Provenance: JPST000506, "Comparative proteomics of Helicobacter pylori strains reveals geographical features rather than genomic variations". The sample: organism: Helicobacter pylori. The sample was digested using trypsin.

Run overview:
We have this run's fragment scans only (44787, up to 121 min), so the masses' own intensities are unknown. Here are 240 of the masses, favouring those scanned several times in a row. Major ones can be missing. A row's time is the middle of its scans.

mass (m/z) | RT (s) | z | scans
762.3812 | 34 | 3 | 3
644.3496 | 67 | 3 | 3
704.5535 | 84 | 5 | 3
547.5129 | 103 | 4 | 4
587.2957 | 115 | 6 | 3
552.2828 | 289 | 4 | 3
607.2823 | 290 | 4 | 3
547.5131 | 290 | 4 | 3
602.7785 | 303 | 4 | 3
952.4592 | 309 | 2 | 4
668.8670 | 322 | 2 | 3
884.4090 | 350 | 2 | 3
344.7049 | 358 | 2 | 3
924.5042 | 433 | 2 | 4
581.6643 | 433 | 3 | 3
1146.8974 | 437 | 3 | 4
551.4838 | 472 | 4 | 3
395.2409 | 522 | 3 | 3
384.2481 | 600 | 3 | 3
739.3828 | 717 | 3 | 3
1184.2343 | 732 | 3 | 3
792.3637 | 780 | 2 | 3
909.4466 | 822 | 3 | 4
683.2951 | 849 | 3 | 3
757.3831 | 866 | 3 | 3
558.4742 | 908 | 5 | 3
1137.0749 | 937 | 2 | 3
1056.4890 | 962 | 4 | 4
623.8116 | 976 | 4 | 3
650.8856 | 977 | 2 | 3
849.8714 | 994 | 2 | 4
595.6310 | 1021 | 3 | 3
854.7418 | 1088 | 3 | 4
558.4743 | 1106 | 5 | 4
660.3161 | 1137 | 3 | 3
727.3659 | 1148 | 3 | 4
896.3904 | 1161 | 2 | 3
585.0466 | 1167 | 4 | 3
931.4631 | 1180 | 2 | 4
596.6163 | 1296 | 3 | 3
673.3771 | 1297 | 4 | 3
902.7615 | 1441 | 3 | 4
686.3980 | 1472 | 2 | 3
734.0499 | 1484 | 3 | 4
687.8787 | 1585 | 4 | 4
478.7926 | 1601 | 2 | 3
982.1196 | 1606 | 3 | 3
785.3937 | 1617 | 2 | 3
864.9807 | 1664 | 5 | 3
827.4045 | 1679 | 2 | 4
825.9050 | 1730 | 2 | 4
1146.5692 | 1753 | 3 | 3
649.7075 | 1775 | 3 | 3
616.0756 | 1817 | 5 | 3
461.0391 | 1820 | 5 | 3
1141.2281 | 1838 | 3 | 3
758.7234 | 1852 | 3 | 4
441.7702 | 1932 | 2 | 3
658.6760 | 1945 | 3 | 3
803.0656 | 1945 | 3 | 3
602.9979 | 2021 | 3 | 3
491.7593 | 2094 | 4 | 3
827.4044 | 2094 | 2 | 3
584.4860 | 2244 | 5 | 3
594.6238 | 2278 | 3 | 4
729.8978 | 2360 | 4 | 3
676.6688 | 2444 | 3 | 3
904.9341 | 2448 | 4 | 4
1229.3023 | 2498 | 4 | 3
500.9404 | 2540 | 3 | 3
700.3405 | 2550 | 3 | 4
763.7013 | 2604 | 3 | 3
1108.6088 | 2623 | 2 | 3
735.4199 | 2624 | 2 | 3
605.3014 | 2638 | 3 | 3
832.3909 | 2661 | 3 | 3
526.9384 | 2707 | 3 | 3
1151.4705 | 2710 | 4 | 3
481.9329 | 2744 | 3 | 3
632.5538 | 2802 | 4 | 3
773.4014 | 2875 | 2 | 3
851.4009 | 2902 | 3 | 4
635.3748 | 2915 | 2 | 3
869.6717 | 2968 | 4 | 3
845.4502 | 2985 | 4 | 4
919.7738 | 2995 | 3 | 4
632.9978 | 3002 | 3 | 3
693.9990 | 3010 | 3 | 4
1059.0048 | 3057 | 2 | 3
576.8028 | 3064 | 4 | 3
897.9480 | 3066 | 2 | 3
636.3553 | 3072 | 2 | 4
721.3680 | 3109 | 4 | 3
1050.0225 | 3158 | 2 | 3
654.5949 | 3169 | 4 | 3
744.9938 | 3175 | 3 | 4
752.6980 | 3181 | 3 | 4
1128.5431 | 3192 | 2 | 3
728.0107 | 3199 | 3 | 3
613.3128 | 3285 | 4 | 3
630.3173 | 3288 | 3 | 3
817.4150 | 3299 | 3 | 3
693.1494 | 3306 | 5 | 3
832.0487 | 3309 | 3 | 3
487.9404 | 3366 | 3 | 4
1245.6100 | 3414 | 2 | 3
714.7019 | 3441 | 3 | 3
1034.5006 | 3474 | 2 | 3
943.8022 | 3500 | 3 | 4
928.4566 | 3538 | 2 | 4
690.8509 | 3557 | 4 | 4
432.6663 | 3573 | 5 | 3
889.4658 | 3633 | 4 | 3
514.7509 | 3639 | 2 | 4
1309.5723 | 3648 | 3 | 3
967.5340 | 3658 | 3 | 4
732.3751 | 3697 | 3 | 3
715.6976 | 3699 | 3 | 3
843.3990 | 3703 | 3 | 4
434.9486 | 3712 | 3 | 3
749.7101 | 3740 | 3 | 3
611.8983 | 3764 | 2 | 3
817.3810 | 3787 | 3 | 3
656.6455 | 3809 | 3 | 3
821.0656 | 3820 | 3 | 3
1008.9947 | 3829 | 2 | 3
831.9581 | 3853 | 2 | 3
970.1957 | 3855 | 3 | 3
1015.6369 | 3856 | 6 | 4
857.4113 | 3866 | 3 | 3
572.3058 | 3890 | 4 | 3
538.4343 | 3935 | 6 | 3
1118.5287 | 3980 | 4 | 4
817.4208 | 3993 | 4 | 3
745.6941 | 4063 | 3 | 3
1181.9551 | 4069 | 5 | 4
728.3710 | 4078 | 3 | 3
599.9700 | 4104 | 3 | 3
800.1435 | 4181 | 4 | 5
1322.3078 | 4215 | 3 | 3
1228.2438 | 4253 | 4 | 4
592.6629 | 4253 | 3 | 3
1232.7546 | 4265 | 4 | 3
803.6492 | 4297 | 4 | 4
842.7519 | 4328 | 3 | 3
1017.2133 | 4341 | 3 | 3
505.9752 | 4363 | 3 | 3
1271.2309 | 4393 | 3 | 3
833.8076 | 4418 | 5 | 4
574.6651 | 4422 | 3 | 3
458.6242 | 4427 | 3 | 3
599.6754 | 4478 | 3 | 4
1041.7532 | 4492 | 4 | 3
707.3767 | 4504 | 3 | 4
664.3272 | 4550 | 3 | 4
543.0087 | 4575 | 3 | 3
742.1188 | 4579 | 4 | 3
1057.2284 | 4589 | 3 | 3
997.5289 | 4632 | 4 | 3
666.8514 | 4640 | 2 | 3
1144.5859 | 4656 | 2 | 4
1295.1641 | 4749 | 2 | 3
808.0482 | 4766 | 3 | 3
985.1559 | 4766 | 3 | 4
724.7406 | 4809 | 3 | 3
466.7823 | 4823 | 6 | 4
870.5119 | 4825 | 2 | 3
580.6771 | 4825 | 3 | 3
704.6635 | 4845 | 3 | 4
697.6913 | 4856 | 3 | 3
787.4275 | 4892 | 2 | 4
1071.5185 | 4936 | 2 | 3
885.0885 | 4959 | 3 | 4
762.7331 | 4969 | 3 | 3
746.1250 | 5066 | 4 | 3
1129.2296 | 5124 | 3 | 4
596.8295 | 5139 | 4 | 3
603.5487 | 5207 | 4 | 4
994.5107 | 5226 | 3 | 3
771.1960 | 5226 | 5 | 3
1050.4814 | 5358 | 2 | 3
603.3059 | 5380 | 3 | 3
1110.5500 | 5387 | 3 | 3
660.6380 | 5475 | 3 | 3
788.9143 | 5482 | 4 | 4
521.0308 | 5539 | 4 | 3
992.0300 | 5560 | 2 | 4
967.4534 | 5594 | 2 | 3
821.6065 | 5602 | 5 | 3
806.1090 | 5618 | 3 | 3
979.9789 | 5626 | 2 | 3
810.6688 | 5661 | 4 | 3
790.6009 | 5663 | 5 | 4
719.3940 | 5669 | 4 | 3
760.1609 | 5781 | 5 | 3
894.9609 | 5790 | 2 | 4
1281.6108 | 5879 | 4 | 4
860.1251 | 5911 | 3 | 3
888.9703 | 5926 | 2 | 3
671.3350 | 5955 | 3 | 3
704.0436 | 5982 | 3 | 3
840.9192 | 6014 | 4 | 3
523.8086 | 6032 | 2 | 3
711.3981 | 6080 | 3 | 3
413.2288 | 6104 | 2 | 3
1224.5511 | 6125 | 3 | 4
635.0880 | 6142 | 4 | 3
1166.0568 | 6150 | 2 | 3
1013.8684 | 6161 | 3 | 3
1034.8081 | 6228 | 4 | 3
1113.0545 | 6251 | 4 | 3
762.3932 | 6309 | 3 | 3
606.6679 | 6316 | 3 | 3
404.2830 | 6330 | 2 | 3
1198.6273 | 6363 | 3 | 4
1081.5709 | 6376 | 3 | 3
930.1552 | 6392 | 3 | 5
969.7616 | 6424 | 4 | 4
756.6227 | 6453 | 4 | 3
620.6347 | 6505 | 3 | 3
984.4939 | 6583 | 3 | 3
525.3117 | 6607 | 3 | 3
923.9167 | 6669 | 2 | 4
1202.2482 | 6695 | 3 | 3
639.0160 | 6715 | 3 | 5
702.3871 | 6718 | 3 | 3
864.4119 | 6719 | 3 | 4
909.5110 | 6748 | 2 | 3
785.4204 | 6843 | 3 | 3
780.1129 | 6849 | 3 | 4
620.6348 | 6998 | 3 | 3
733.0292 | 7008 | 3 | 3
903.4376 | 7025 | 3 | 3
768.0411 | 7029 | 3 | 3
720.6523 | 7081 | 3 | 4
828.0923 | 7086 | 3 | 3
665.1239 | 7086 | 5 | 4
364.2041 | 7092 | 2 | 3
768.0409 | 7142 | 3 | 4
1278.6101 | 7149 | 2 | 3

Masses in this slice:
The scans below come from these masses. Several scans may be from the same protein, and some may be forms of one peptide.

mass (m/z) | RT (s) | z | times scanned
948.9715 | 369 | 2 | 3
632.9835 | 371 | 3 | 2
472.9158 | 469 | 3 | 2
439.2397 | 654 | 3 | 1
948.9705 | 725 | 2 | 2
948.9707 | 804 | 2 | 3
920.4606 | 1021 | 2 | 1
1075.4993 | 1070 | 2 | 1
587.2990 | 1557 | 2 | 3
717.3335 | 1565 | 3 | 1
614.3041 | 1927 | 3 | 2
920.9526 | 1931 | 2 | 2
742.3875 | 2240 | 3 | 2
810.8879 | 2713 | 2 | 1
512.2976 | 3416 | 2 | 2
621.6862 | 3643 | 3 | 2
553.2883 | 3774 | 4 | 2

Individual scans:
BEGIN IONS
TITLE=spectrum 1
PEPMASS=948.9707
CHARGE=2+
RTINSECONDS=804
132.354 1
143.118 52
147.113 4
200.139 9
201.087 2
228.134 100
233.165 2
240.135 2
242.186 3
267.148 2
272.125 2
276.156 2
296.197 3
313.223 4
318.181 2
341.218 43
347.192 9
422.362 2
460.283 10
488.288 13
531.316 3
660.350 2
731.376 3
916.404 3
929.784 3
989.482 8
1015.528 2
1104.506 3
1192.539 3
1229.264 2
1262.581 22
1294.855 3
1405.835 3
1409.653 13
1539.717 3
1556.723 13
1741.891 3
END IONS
Ion assignments: 147.113 y1 +K, 276.156 y2 +E, 347.192 y3 +A, 460.283 y4 +I, 531.316 y5 +A, 660.350 y6 +E, 731.376 y7 +A, 989.482 y10 +SGN, 1104.506 y11 +D, 1262.581 y13 +GT, 1409.653 y14 +F, 1556.723 y15 +F, 228.134 b2 +(+57.02)-IG, 341.218 b3 +I, 488.288 b4 +F, 1539.717 y15-NH3, 143.118 a1, 200.139 a2, 313.223 a3, 201.087 int(AE), 272.125 int(AEA), 318.181 int(GIF)
Peptide candidates: {"(+57.02)-IGIFFGTDSGNAEAIAEK": "75%"}
Protein: Flavodoxin (fldA, Q9ZK53), if the peptide is right

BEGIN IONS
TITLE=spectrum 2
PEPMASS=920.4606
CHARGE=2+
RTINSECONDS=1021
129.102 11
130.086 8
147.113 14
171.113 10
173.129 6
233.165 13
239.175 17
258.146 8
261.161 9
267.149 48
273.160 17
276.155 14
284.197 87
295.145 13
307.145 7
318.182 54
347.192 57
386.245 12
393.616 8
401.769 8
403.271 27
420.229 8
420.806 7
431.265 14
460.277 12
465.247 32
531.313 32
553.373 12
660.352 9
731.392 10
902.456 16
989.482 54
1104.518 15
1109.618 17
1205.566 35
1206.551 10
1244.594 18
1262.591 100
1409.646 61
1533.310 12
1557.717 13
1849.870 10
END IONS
Ion assignments: 147.113 y1 +K, 276.155 y2 +E, 347.192 y3 +A, 460.277 y4 +I, 531.313 y5 +A, 660.352 y6 +E, 731.392 y7 +A, 902.456 y9 +GN, 989.482 y10 +S, 1104.518 y11 +D, 1205.566 y12 +T, 1262.591 y13 +G, 1409.646 y14 +F, 171.113 b2 +IG, 284.197 b3 +I, 431.265 b4 +F, 129.102 y1-H2O, 130.086 y1-NH3, 258.146 y2-H2O, 403.271 a4, 233.165 int(IF-CO), 261.161 int(IF), 267.149 int(FF-CO), 295.145 int(FF), 318.182 int(GIF), 465.247 int(GIFF), 1206.551 y12 isotope
Peptide candidates: {"IGIFFGTDSGNAEAIAEK": "99%"}
Protein: Flavodoxin (fldA, Q9ZK53)

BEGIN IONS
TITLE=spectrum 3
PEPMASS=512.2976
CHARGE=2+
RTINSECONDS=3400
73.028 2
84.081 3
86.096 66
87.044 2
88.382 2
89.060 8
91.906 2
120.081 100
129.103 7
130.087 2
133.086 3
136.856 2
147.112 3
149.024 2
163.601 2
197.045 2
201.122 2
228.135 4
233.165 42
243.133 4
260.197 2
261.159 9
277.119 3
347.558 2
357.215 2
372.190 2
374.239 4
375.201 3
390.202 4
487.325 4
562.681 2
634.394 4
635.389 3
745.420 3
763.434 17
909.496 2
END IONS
Ion assignments: 147.112 y1 +K, 260.197 y2 +L, 374.239 y3 +N, 487.325 y4 +L, 634.394 y5 +F, 763.434 y6 +E, 261.159 b2 +FL, 390.202 b3 +E, 129.103 y1-H2O, 130.087 y1-NH3, 357.215 y3-NH3, 745.420 y6-H2O, 372.190 b3-H2O, 233.165 a2, 228.135 int(LN), 243.133 int(LE), 277.119 int(EF), 375.201 int(FLN), 84.081 Imm-K-NH3, 86.096 Imm-L/I, 120.081 Imm-F, 635.389 y5 isotope
Peptide candidates: {"FLEFLNLK": "99%"}
Protein: Exonuclease (BB432_02385, A0AAX0RIQ8)

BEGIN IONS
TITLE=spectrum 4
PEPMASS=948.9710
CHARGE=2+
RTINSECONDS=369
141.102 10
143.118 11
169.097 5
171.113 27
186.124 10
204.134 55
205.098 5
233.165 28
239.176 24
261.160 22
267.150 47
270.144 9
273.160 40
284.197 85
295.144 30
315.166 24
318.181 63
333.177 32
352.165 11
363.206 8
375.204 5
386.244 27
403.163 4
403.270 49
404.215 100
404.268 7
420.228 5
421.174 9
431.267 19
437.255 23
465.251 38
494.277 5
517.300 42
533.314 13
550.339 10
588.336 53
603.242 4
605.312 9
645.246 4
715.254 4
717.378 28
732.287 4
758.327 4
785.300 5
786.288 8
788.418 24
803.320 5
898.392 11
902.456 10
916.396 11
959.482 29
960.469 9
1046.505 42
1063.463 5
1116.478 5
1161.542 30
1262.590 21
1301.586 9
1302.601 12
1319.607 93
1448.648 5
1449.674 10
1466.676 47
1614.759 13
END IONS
Relative to scan 2, the neutral mass is about 57.02 Da heavier. Recurring here: scan 2's b2, b3 and b4. Moved by the same mass: scan 2's y1 to 204.134, y2 to 333.177, y3 to 404.215, y4 to 517.300, y5 to 588.336.
Ion assignments: 204.134 y1 +K(+57.02), 333.177 y2 +E, 404.215 y3 +A, 517.300 y4 +I, 588.336 y5 +A, 717.378 y6 +E, 788.418 y7 +A, 902.456 y8 +N, 959.482 y9 +G, 1046.505 y10 +S, 1161.542 y11 +D, 1262.590 y12 +T, 1319.607 y13 +G, 1466.676 y14 +F, 171.113 b2 +IG, 284.197 b3 +I, 431.267 b4 +F, 186.124 y1-H2O, 315.166 y2-H2O, 1301.586 y13-H2O, 143.118 a2, 403.270 a4, 205.098 int(FG), 233.165 int(IF-CO), 261.160 int(IF), 267.150 int(FF-CO), 295.144 int(FF), 318.181 int(GIF), 352.165 int(FFG), 421.174 int(FGTD), 465.251 int(GIFF), 404.268 a4 isotope, 960.469 y9 isotope, 1302.601 y13-H2O isotope
Peptide candidates: {"IGIFFGTDSGNAEAIAEK(+57.02)": "70%", "IGIFFGTDSGNAEAIAE(+57.02)K": "5%"}
Localization is not certain.
Protein: Flavodoxin (fldA, Q9ZK53), if the peptide is right

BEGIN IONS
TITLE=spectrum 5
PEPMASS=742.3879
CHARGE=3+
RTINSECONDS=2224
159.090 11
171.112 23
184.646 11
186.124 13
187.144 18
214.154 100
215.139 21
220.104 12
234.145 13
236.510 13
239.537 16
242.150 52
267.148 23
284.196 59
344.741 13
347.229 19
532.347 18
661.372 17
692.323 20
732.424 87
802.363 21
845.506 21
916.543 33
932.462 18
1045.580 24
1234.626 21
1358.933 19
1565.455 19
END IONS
Against scan 2, the neutral mass is about 385.24 Da heavier. The peaks in common include that scan's b2 and b3. Shifted by that mass: that scan's y1 to 532.347 (y4 here), y3 to 732.424 (y6 here), y4 to 845.506 (y7 here), y5 to 916.543 (y8 here), y6 to 1045.580 (y9 here).
Ion assignments: 234.145 y2 +SK, 347.229 y3 +I, 532.347 y4 +K(+57.02), 732.424 y6 +AE, 845.506 y7 +I, 916.543 y8 +A, 1045.580 y9 +E, 171.112 b2 +IG, 284.196 b3 +I
Peptide candidates: {"IGIFFGTDSGNAEAIAEK(+57.02)ISK": "65%", "IGIFFGTDSGNAEAIAE(+57.02)KISK": "5%"}
Localization is not certain.
Protein: Flavodoxin (fldA, Q9ZK53), if the peptide is right

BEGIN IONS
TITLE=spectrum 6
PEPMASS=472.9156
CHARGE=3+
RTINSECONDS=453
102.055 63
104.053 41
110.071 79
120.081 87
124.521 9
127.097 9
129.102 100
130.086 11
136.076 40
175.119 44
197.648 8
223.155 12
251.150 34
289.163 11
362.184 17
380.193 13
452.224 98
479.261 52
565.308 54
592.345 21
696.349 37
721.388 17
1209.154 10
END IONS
Ion assignments: 175.119 y1 +R, 289.163 y2 +N, 452.224 y3 +Y, 565.308 y4 +I, 696.349 y5 +M, 251.150 b2 +HL, 380.193 b3 +E, 479.261 b4 +V, 592.345 b5 +L, 721.388 b6 +E, 362.184 b3-H2O, 223.155 a2, 102.055 Imm-E, 104.053 Imm-M, 110.071 Imm-H, 136.076 Imm-Y
Peptide candidates: {"HLEVLEMIYNR": "99%"}
Protein: a variant or close relative of Exonuclease (BB432_02385, A0AAX0RIQ8)

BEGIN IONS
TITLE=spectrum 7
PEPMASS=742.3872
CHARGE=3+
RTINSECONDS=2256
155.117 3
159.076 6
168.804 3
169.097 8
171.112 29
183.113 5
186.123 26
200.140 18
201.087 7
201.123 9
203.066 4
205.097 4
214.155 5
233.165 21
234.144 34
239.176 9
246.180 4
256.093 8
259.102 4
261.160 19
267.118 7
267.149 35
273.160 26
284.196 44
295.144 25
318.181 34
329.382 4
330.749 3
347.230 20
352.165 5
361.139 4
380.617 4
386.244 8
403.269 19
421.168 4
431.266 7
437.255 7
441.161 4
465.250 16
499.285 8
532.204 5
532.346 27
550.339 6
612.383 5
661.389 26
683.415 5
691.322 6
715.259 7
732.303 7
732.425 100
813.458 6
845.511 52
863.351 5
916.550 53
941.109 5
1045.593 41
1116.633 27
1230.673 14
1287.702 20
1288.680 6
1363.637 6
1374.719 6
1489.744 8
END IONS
Against scan 2, the neutral mass is about 385.23 Da heavier. Recurring here: that scan's b2, b3 and b4. Shifted by that mass: scan 2's y1 to 532.346 (y4 here), y2 to 661.389 (y5 here), y3 to 732.425 (y6 here), y4 to 845.511 (y7 here), y5 to 916.550 (y8 here).
Ion assignments: 234.144 y2 +SK, 347.230 y3 +I, 532.346 y4 +K(+57.02), 661.389 y5 +E, 732.425 y6 +A, 845.511 y7 +I, 916.550 y8 +A, 1045.593 y9 +E, 1116.633 y10 +A, 1230.673 y11 +N, 1287.702 y12 +G, 1374.719 y13 +S, 1489.744 y14 +D, 171.112 b2 +IG, 284.196 b3 +I, 431.266 b4 +F, 1363.637 b14-NH3, 403.269 a4, 159.076 int(GT), 183.113 int(IS-H2O), 201.087 int(AE), 201.123 int(IS), 203.066 int(DS), 205.097 int(FG), 233.165 int(IF-CO), 259.102 int(SGN), 261.160 int(IF), 267.149 int(FF-CO), 295.144 int(FF), 318.181 int(GIF), 352.165 int(FFG), 361.139 int(GTDS), 386.244 int(K(+57.02)IS), 421.168 int(FGTD), 465.250 int(GIFF), 499.285 int(IAEK(+57.02))
Peptide candidates: {"IGIFFGTDSGNAEAIAEK(+57.02)ISK": "85%"}
Protein: Flavodoxin (fldA, Q9ZK53)

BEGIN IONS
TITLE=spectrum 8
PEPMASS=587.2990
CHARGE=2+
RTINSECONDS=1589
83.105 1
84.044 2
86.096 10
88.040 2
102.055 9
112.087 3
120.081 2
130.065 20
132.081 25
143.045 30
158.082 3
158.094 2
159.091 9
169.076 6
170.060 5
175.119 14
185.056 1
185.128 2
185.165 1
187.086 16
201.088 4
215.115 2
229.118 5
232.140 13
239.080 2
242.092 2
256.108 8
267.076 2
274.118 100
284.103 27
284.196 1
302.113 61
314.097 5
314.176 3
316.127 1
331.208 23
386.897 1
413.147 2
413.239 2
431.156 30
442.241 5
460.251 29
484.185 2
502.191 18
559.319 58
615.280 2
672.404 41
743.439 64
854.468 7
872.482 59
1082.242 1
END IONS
Ion assignments: 175.119 y1 +R, 232.140 y2 +G, 331.208 y3 +V, 460.251 y4 +E, 559.319 y5 +V, 672.404 y6 +L, 743.439 y7 +A, 872.482 y8 +E, 302.113 b2 +DW, 431.156 b3 +E, 502.191 b4 +A, 615.280 b5 +L, 158.094 y1-NH3, 215.115 y2-NH3, 442.241 y4-H2O, 854.468 y8-H2O, 284.103 b2-H2O, 413.147 b3-H2O, 484.185 b4-H2O, 88.040 a1, 274.118 a2, 185.128 int(AL), 201.088 int(EA), 229.118 int(VE), 284.196 int(ALV), 314.176 int(EAL), 316.127 int(WE), 413.239 int(EALV), 84.044 Imm-E-H2O, 86.096 Imm-L/I, 102.055 Imm-E, 112.087 Imm-R-NH3, 159.091 Imm-W
Peptide candidates: {"DWEALVEVGR": "99%"}
Protein: NADPH flavin oxidoreductase (frxA, V5SJG5)

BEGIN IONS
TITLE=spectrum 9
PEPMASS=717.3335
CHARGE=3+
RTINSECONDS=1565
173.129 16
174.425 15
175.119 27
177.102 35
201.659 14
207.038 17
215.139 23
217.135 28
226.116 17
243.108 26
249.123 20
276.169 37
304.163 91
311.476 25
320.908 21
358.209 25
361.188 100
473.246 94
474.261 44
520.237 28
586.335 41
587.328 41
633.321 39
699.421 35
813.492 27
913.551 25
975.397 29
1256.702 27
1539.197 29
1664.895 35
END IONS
Ion assignments: 175.119 y1 +R, 520.237 y4 +TDE, 633.321 y5 +L, 304.163 b2 +(+57.02)-FV, 361.188 b3 +G, 177.102 a1, 276.169 a2
Peptide candidates: {"(+57.02)-FVGLVIDEDNQDDLTDER": "40%"}
Protein: Flavodoxin (fldA, Q9ZK53), if the peptide is right

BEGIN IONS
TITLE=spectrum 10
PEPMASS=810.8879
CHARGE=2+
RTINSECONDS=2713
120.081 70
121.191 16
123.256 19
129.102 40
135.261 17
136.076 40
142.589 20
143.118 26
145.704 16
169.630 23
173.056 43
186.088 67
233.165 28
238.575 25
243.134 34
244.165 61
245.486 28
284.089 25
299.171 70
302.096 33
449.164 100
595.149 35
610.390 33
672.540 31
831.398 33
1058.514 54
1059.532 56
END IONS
Ion assignments: 831.398 y7, 1059.532 y9 +EV, 302.096 b3 +GED, 449.164 b4 +F, 284.089 b3-H2O, 120.081 Imm-F
Peptide candidates: {"GEDFIEVEPKRGMN": "90%"}
Protein: Labile enterotoxin output A (B0X41_07640, A0AB36KDV1)

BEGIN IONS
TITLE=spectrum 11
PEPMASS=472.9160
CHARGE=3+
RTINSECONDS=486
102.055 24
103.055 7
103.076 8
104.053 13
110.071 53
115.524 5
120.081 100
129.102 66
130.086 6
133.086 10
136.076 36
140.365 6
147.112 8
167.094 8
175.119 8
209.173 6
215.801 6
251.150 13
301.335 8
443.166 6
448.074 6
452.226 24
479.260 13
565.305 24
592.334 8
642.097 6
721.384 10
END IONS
Same precursor as scan 6. Shared peaks include that scan's b2, b4, b5, b6, y1, y3 and y4.
Ion assignments: 175.119 y1 +R, 452.226 y3 +YN, 565.305 y4 +I, 251.150 b2 +HL, 479.260 b4 +EV, 592.334 b5 +L, 721.384 b6 +E, 102.055 Imm-E, 104.053 Imm-M, 110.071 Imm-H, 136.076 Imm-Y
Peptide candidates: {"HLEVLEMIYNR": "99%"}
Protein: a variant or close relative of Exonuclease (BB432_02385, A0AAX0RIQ8)

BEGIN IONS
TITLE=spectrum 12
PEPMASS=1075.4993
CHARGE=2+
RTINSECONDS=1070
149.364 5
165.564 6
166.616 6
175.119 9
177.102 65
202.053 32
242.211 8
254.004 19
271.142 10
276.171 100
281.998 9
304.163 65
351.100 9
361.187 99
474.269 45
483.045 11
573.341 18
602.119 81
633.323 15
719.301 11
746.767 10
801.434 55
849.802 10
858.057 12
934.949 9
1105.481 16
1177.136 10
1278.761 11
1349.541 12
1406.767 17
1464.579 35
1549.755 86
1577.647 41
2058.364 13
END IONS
Ion assignments: 175.119 y1 +R, 633.323 y5, 1105.481 y9, 1349.541 y11 +ED, 1464.579 y12 +D, 1577.647 y13 +I, 304.163 b2 +(+57.02)-FV, 361.187 b3 +G, 474.269 b4 +L, 573.341 b5 +V, 801.434 b7 +ID, 177.102 a1, 276.171 a2
Peptide candidates: {"(+57.02)-FVGLVIDEDNQDDLTDER": "70%"}
Protein: Flavodoxin (fldA, Q9ZK53), if the peptide is right

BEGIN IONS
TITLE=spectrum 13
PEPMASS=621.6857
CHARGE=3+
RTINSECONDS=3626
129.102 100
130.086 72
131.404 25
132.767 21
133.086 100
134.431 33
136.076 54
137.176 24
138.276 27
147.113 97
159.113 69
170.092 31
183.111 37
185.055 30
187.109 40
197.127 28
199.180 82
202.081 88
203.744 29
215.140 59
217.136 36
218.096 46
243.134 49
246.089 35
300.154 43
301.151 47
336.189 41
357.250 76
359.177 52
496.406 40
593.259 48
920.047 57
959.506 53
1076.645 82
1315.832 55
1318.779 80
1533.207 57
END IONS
Ion assignments: 147.113 y1 +K, 357.250 y3 +PI, 1076.645 y9, 1318.779 y11 +LE, 187.109 b2 +VS, 301.151 b3 +N, 129.102 y1-H2O, 130.086 y1-NH3, 159.113 a2, 359.177 int(NML)
Peptide candidates: {"VSNMLLELNLHIEPIK": "90%"}
Protein: Exonuclease (BB432_02385, A0AAX0RIQ8)

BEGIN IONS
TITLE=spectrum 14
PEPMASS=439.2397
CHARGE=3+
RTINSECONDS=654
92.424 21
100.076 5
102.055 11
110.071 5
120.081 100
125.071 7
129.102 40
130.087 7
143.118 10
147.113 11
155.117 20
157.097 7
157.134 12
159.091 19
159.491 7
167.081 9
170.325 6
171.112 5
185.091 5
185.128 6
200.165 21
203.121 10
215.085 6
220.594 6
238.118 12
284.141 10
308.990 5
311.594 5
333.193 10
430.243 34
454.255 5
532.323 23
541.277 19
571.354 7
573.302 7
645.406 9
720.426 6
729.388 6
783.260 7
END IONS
Ion assignments: 147.113 y1 +K, 333.193 y2 +W, 430.243 y3 +P, 729.388 y6 +GLE, 185.128 b2 +LA, 129.102 y1-H2O, 130.087 y1-NH3, 541.277 y4-H2O, 157.134 a2, 143.118 int(GL-CO), 157.097 int(PS-CO), 167.081 int(PS-H2O), 171.112 int(GL), 185.091 int(PS), 284.141 int(PW), 573.302 int(PSAFGL), 102.055 Imm-E, 120.081 Imm-F, 159.091 Imm-W
Peptide candidates: {"LAPSAFGLEPWK": "90%"}
Protein: NADPH flavin oxidoreductase (frxA, V5SJG5)

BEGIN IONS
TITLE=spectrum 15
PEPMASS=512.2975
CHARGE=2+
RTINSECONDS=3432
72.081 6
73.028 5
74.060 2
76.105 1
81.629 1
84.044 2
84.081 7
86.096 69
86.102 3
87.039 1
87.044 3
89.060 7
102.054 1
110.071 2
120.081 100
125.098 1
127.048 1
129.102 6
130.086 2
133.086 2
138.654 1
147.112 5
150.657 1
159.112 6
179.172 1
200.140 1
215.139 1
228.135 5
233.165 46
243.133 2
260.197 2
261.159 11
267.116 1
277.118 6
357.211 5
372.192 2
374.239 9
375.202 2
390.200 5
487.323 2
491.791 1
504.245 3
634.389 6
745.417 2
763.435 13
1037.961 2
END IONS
Same precursor as scan 3. The peaks in common include that scan's b2, b3, y1, y2, y3, y4, y5 and y6.
Ion assignments: 147.112 y1 +K, 260.197 y2 +L, 374.239 y3 +N, 487.323 y4 +L, 634.389 y5 +F, 763.435 y6 +E, 261.159 b2 +FL, 390.200 b3 +E, 129.102 y1-H2O, 130.086 y1-NH3, 357.211 y3-NH3, 745.417 y6-H2O, 372.192 b3-H2O, 233.165 a2, 200.140 int(LN-CO), 215.139 int(LE-CO), 228.135 int(LN), 243.133 int(LE), 277.118 int(EF), 375.202 int(FLN), 504.245 int(EFLN), 84.044 Imm-E-H2O, 84.081 Imm-K-NH3, 86.096 Imm-L/I, 102.054 Imm-E, 120.081 Imm-F
Peptide candidates: {"FLEFLNLK": "99%"}
Protein: Exonuclease (BB432_02385, A0AAX0RIQ8)

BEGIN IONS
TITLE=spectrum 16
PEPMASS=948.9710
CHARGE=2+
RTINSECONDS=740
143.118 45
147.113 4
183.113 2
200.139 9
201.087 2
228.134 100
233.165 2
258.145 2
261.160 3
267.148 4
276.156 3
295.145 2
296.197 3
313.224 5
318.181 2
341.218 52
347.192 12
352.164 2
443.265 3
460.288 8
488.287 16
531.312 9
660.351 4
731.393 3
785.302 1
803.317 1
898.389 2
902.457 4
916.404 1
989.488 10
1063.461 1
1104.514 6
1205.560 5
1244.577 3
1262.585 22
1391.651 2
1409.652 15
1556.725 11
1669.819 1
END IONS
Relative to scan 2, this peptide measures about 57.02 Da heavier. Recurring here: that scan's y6, y7, y9, y10, y11, y12, y13 and y14. Moved by the same mass: scan 2's b2 to 228.134, b3 to 341.218, b4 to 488.287.
Ion assignments: 147.113 y1 +K, 276.156 y2 +E, 347.192 y3 +A, 531.312 y5 +AI, 660.351 y6 +E, 731.393 y7 +A, 902.457 y9 +GN, 989.488 y10 +S, 1104.514 y11 +D, 1205.560 y12 +T, 1262.585 y13 +G, 1409.652 y14 +F, 1556.725 y15 +F, 1669.819 y16 +I, 228.134 b2 +(+57.02)-IG, 341.218 b3 +I, 488.287 b4 +F, 258.145 y2-H2O, 1244.577 y13-H2O, 1391.651 y14-H2O, 143.118 a1, 200.139 a2, 313.224 a3, 460.288 a4, 201.087 int(AE), 233.165 int(IF-CO), 261.160 int(IF), 267.148 int(FF-CO), 295.145 int(FF), 318.181 int(GIF), 352.164 int(FFG)
Peptide candidates: {"(+57.02)-IGIFFGTDSGNAEAIAEK": "75%"}
Protein: Flavodoxin (fldA, Q9ZK53), if the peptide is right

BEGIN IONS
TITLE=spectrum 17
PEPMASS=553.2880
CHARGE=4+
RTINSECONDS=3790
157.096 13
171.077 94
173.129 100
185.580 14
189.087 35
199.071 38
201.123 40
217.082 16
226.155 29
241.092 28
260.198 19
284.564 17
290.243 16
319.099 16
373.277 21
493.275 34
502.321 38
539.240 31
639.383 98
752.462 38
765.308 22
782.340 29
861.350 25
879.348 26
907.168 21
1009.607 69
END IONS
Ion assignments: 260.198 y2 +LK, 373.277 y3 +L, 502.321 y4 +E, 639.383 y5 +H, 752.462 y6 +L, 1009.607 y9 +GSL, 217.082 b2 +ES, 199.071 b2-H2O, 539.240 b5-H2O, 782.340 b7-H2O, 189.087 a2, 157.096 int(VG), 173.129 int(TV-CO), 201.123 int(TV), 226.155 int(PK), 493.275 int(LLHE)
Peptide candidates: {"ESPKDENNSTVGSLLHELLK": "90%"}
Protein: a variant or close relative of Exonuclease (BB432_02385, A0AAX0RIQ8)

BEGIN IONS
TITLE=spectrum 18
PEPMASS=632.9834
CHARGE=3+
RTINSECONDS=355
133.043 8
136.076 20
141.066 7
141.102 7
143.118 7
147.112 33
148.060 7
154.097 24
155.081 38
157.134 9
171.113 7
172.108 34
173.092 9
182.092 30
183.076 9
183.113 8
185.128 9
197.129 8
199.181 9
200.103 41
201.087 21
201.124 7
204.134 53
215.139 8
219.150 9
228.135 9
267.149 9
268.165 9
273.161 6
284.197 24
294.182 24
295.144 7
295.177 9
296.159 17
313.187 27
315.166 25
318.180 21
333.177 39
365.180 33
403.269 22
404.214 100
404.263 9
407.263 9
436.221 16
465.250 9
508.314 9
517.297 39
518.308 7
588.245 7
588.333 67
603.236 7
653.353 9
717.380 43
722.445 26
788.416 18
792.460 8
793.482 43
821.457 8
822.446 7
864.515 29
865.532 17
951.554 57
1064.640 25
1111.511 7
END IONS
Against scan 2, this peptide measures about 57.02 Da heavier. Shared peaks include scan 2's b2, b3 and y1. Shifted by that mass: scan 2's y2 to 333.177, y3 to 404.214, y4 to 517.297, y5 to 588.333, y6 to 717.380.
Ion assignments: 147.112 y1 +K, 333.177 y2 +E(+57.02), 404.214 y3 +A, 517.297 y4 +I, 588.333 y5 +A, 717.380 y6 +E, 788.416 y7 +A, 171.113 b2 +IG, 284.197 b3 +I, 315.166 y2-H2O, 143.118 a2, 318.180 int(GIF), 465.250 int(GIFF), 518.308 y4 isotope
Peptide candidates: {"IGIFFGTDSGNAEAIAE(+57.02)K": "60%", "IGIFFGTDSGNAEAIAEK(+57.02)": "15%"}
Localization is not certain.
Protein: Flavodoxin (fldA, Q9ZK53), if the peptide is right

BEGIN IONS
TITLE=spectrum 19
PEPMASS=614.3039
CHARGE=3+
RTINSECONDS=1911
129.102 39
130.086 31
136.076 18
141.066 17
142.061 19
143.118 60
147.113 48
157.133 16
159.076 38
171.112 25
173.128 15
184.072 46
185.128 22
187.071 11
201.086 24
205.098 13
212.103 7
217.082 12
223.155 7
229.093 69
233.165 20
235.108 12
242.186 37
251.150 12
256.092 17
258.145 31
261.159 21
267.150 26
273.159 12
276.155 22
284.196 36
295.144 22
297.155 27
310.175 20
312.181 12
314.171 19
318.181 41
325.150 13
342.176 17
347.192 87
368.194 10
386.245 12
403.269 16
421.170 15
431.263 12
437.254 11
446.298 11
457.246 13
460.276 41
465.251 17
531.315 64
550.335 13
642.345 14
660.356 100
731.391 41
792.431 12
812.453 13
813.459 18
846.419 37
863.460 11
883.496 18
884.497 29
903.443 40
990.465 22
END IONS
Relative to scan 2, the neutral mass is about 0.98 Da heavier. The peaks in common include that scan's b4, y1, y2, y3, y4, y5, y6 and y7. Moved by the same mass: scan 2's y9 to 903.443, y10 to 990.465.
Ion assignments: 147.113 y1 +K, 276.155 y2 +E, 347.192 y3 +A, 460.276 y4 +I, 531.315 y5 +A, 660.356 y6 +E, 731.391 y7 +A, 846.419 y8 +N(+0.98), 903.443 y9 +G, 990.465 y10 +S, 171.112 b2 +IG, 284.196 b3 +I, 431.263 b4 +F, 129.102 y1-H2O, 130.086 y1-NH3, 258.145 y2-H2O, 642.345 y6-H2O, 143.118 a2, 403.269 a4, 141.066 int(GT-H2O), 157.133 int(AI-CO), 159.076 int(GT), 185.128 int(AI), 187.071 int(N(+0.98)A), 201.086 int(AE), 205.098 int(FG), 217.082 int(TD), 233.165 int(IF-CO), 261.159 int(IF), 267.150 int(FF-CO), 295.144 int(FF), 314.171 int(EAI), 318.181 int(GIF), 421.170 int(FGTD), 465.251 int(GIFF)
Peptide candidates: {"IGIFFGTDSGN(+0.98)AEAIAEK": "99%"}
Protein: Flavodoxin (fldA, Q9ZK53)

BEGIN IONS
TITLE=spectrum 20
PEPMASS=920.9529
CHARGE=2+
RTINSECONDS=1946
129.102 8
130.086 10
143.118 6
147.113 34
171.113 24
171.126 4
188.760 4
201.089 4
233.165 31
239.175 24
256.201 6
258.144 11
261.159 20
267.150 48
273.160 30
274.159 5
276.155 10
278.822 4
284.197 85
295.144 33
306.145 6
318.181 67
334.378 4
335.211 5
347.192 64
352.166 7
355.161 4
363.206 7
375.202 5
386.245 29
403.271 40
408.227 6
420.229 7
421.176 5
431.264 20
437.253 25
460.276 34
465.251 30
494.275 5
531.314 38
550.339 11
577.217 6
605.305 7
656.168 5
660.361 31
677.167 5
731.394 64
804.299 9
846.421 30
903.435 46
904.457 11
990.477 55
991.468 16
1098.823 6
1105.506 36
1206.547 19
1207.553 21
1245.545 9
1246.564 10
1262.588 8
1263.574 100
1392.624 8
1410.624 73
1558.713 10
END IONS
Same neutral mass as scan 19, at another charge. Shared peaks include that scan's y3, y4, y5, y6, y7, y8, y9 and y10.
Ion assignments: 147.113 y1 +K, 276.155 y2 +E, 347.192 y3 +A, 460.276 y4 +I, 531.314 y5 +A, 660.361 y6 +E, 731.394 y7 +A, 846.421 y8 +N(+0.98), 903.435 y9 +G, 990.477 y10 +S, 1105.506 y11 +D, 1206.547 y12 +T, 1263.574 y13 +G, 171.113 b2 +IG, 284.197 b3 +I, 431.264 b4 +F, 129.102 y1-H2O, 130.086 y1-NH3, 258.144 y2-H2O, 1392.624 y14-H2O, 143.118 a2, 256.201 a3, 403.271 a4, 201.089 int(AE), 233.165 int(IF-CO), 261.159 int(IF), 267.150 int(FF-CO), 295.144 int(FF), 306.145 int(FGT), 318.181 int(GIF), 352.166 int(FFG), 408.227 int(IFF), 421.176 int(FGTD), 465.251 int(GIFF), 991.468 y10 isotope, 1207.553 y12 isotope
Peptide candidates: {"IGIFFGTDSGN(+0.98)AEAIAEK": "99%"}
Protein: Flavodoxin (fldA, Q9ZK53)

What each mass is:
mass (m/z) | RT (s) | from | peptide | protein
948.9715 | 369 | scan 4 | IGIFFGTDSGNAEAIAEK(+57.02) (uncertain) | fldA, if the peptide is right
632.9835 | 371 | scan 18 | IGIFFGTDSGNAEAIAE(+57.02)K (uncertain) | fldA, if the peptide is right
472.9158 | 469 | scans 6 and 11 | HLEVLEMIYNR | a variant or close relative of Exonuclease (A0AAX0RIQ8)
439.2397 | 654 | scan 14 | LAPSAFGLEPWK | frxA
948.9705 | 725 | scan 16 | (+57.02)-IGIFFGTDSGNAEAIAEK (uncertain) | fldA, if the peptide is right
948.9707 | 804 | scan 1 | (+57.02)-IGIFFGTDSGNAEAIAEK (uncertain) | fldA, if the peptide is right
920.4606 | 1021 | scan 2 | IGIFFGTDSGNAEAIAEK | fldA
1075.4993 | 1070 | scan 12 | (+57.02)-FVGLVIDEDNQDDLTDER (uncertain) | fldA, if the peptide is right
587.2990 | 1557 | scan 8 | DWEALVEVGR | frxA
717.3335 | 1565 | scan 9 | (+57.02)-FVGLVIDEDNQDDLTDER (only a guess) | fldA, if the peptide is right
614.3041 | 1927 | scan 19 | IGIFFGTDSGN(+0.98)AEAIAEK | fldA
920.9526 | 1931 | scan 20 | IGIFFGTDSGN(+0.98)AEAIAEK | fldA
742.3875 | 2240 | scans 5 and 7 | IGIFFGTDSGNAEAIAEK(+57.02)ISK | fldA
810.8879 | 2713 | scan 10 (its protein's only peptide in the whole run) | GEDFIEVEPKRGMN | Labile enterotoxin output A (A0AB36KDV1) (rests on one peptide)
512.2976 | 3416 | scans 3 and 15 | FLEFLNLK | Exonuclease (A0AAX0RIQ8)
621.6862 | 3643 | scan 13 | VSNMLLELNLHIEPIK | Exonuclease (A0AAX0RIQ8)
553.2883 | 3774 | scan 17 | ESPKDENNSTVGSLLHELLK | a variant or close relative of Exonuclease (A0AAX0RIQ8)

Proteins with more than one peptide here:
- Scans 2, 7, 19 and 20: 2 peptides of Flavodoxin (fldA, Q9ZK53). These scans cover residues 4-24 of its 164 residues. Scans 1, 4, 5, 9, 12, 16 and 18 may belong here too.
- Scans 3, 6, 11, 13, 15 and 17: 4 peptides of Exonuclease (BB432_02385, A0AAX0RIQ8) or of its close relatives.
- Scans 8 and 14: 2 peptides of NADPH flavin oxidoreductase (frxA, V5SJG5). These scans cover residues 29-50 of its 217 residues.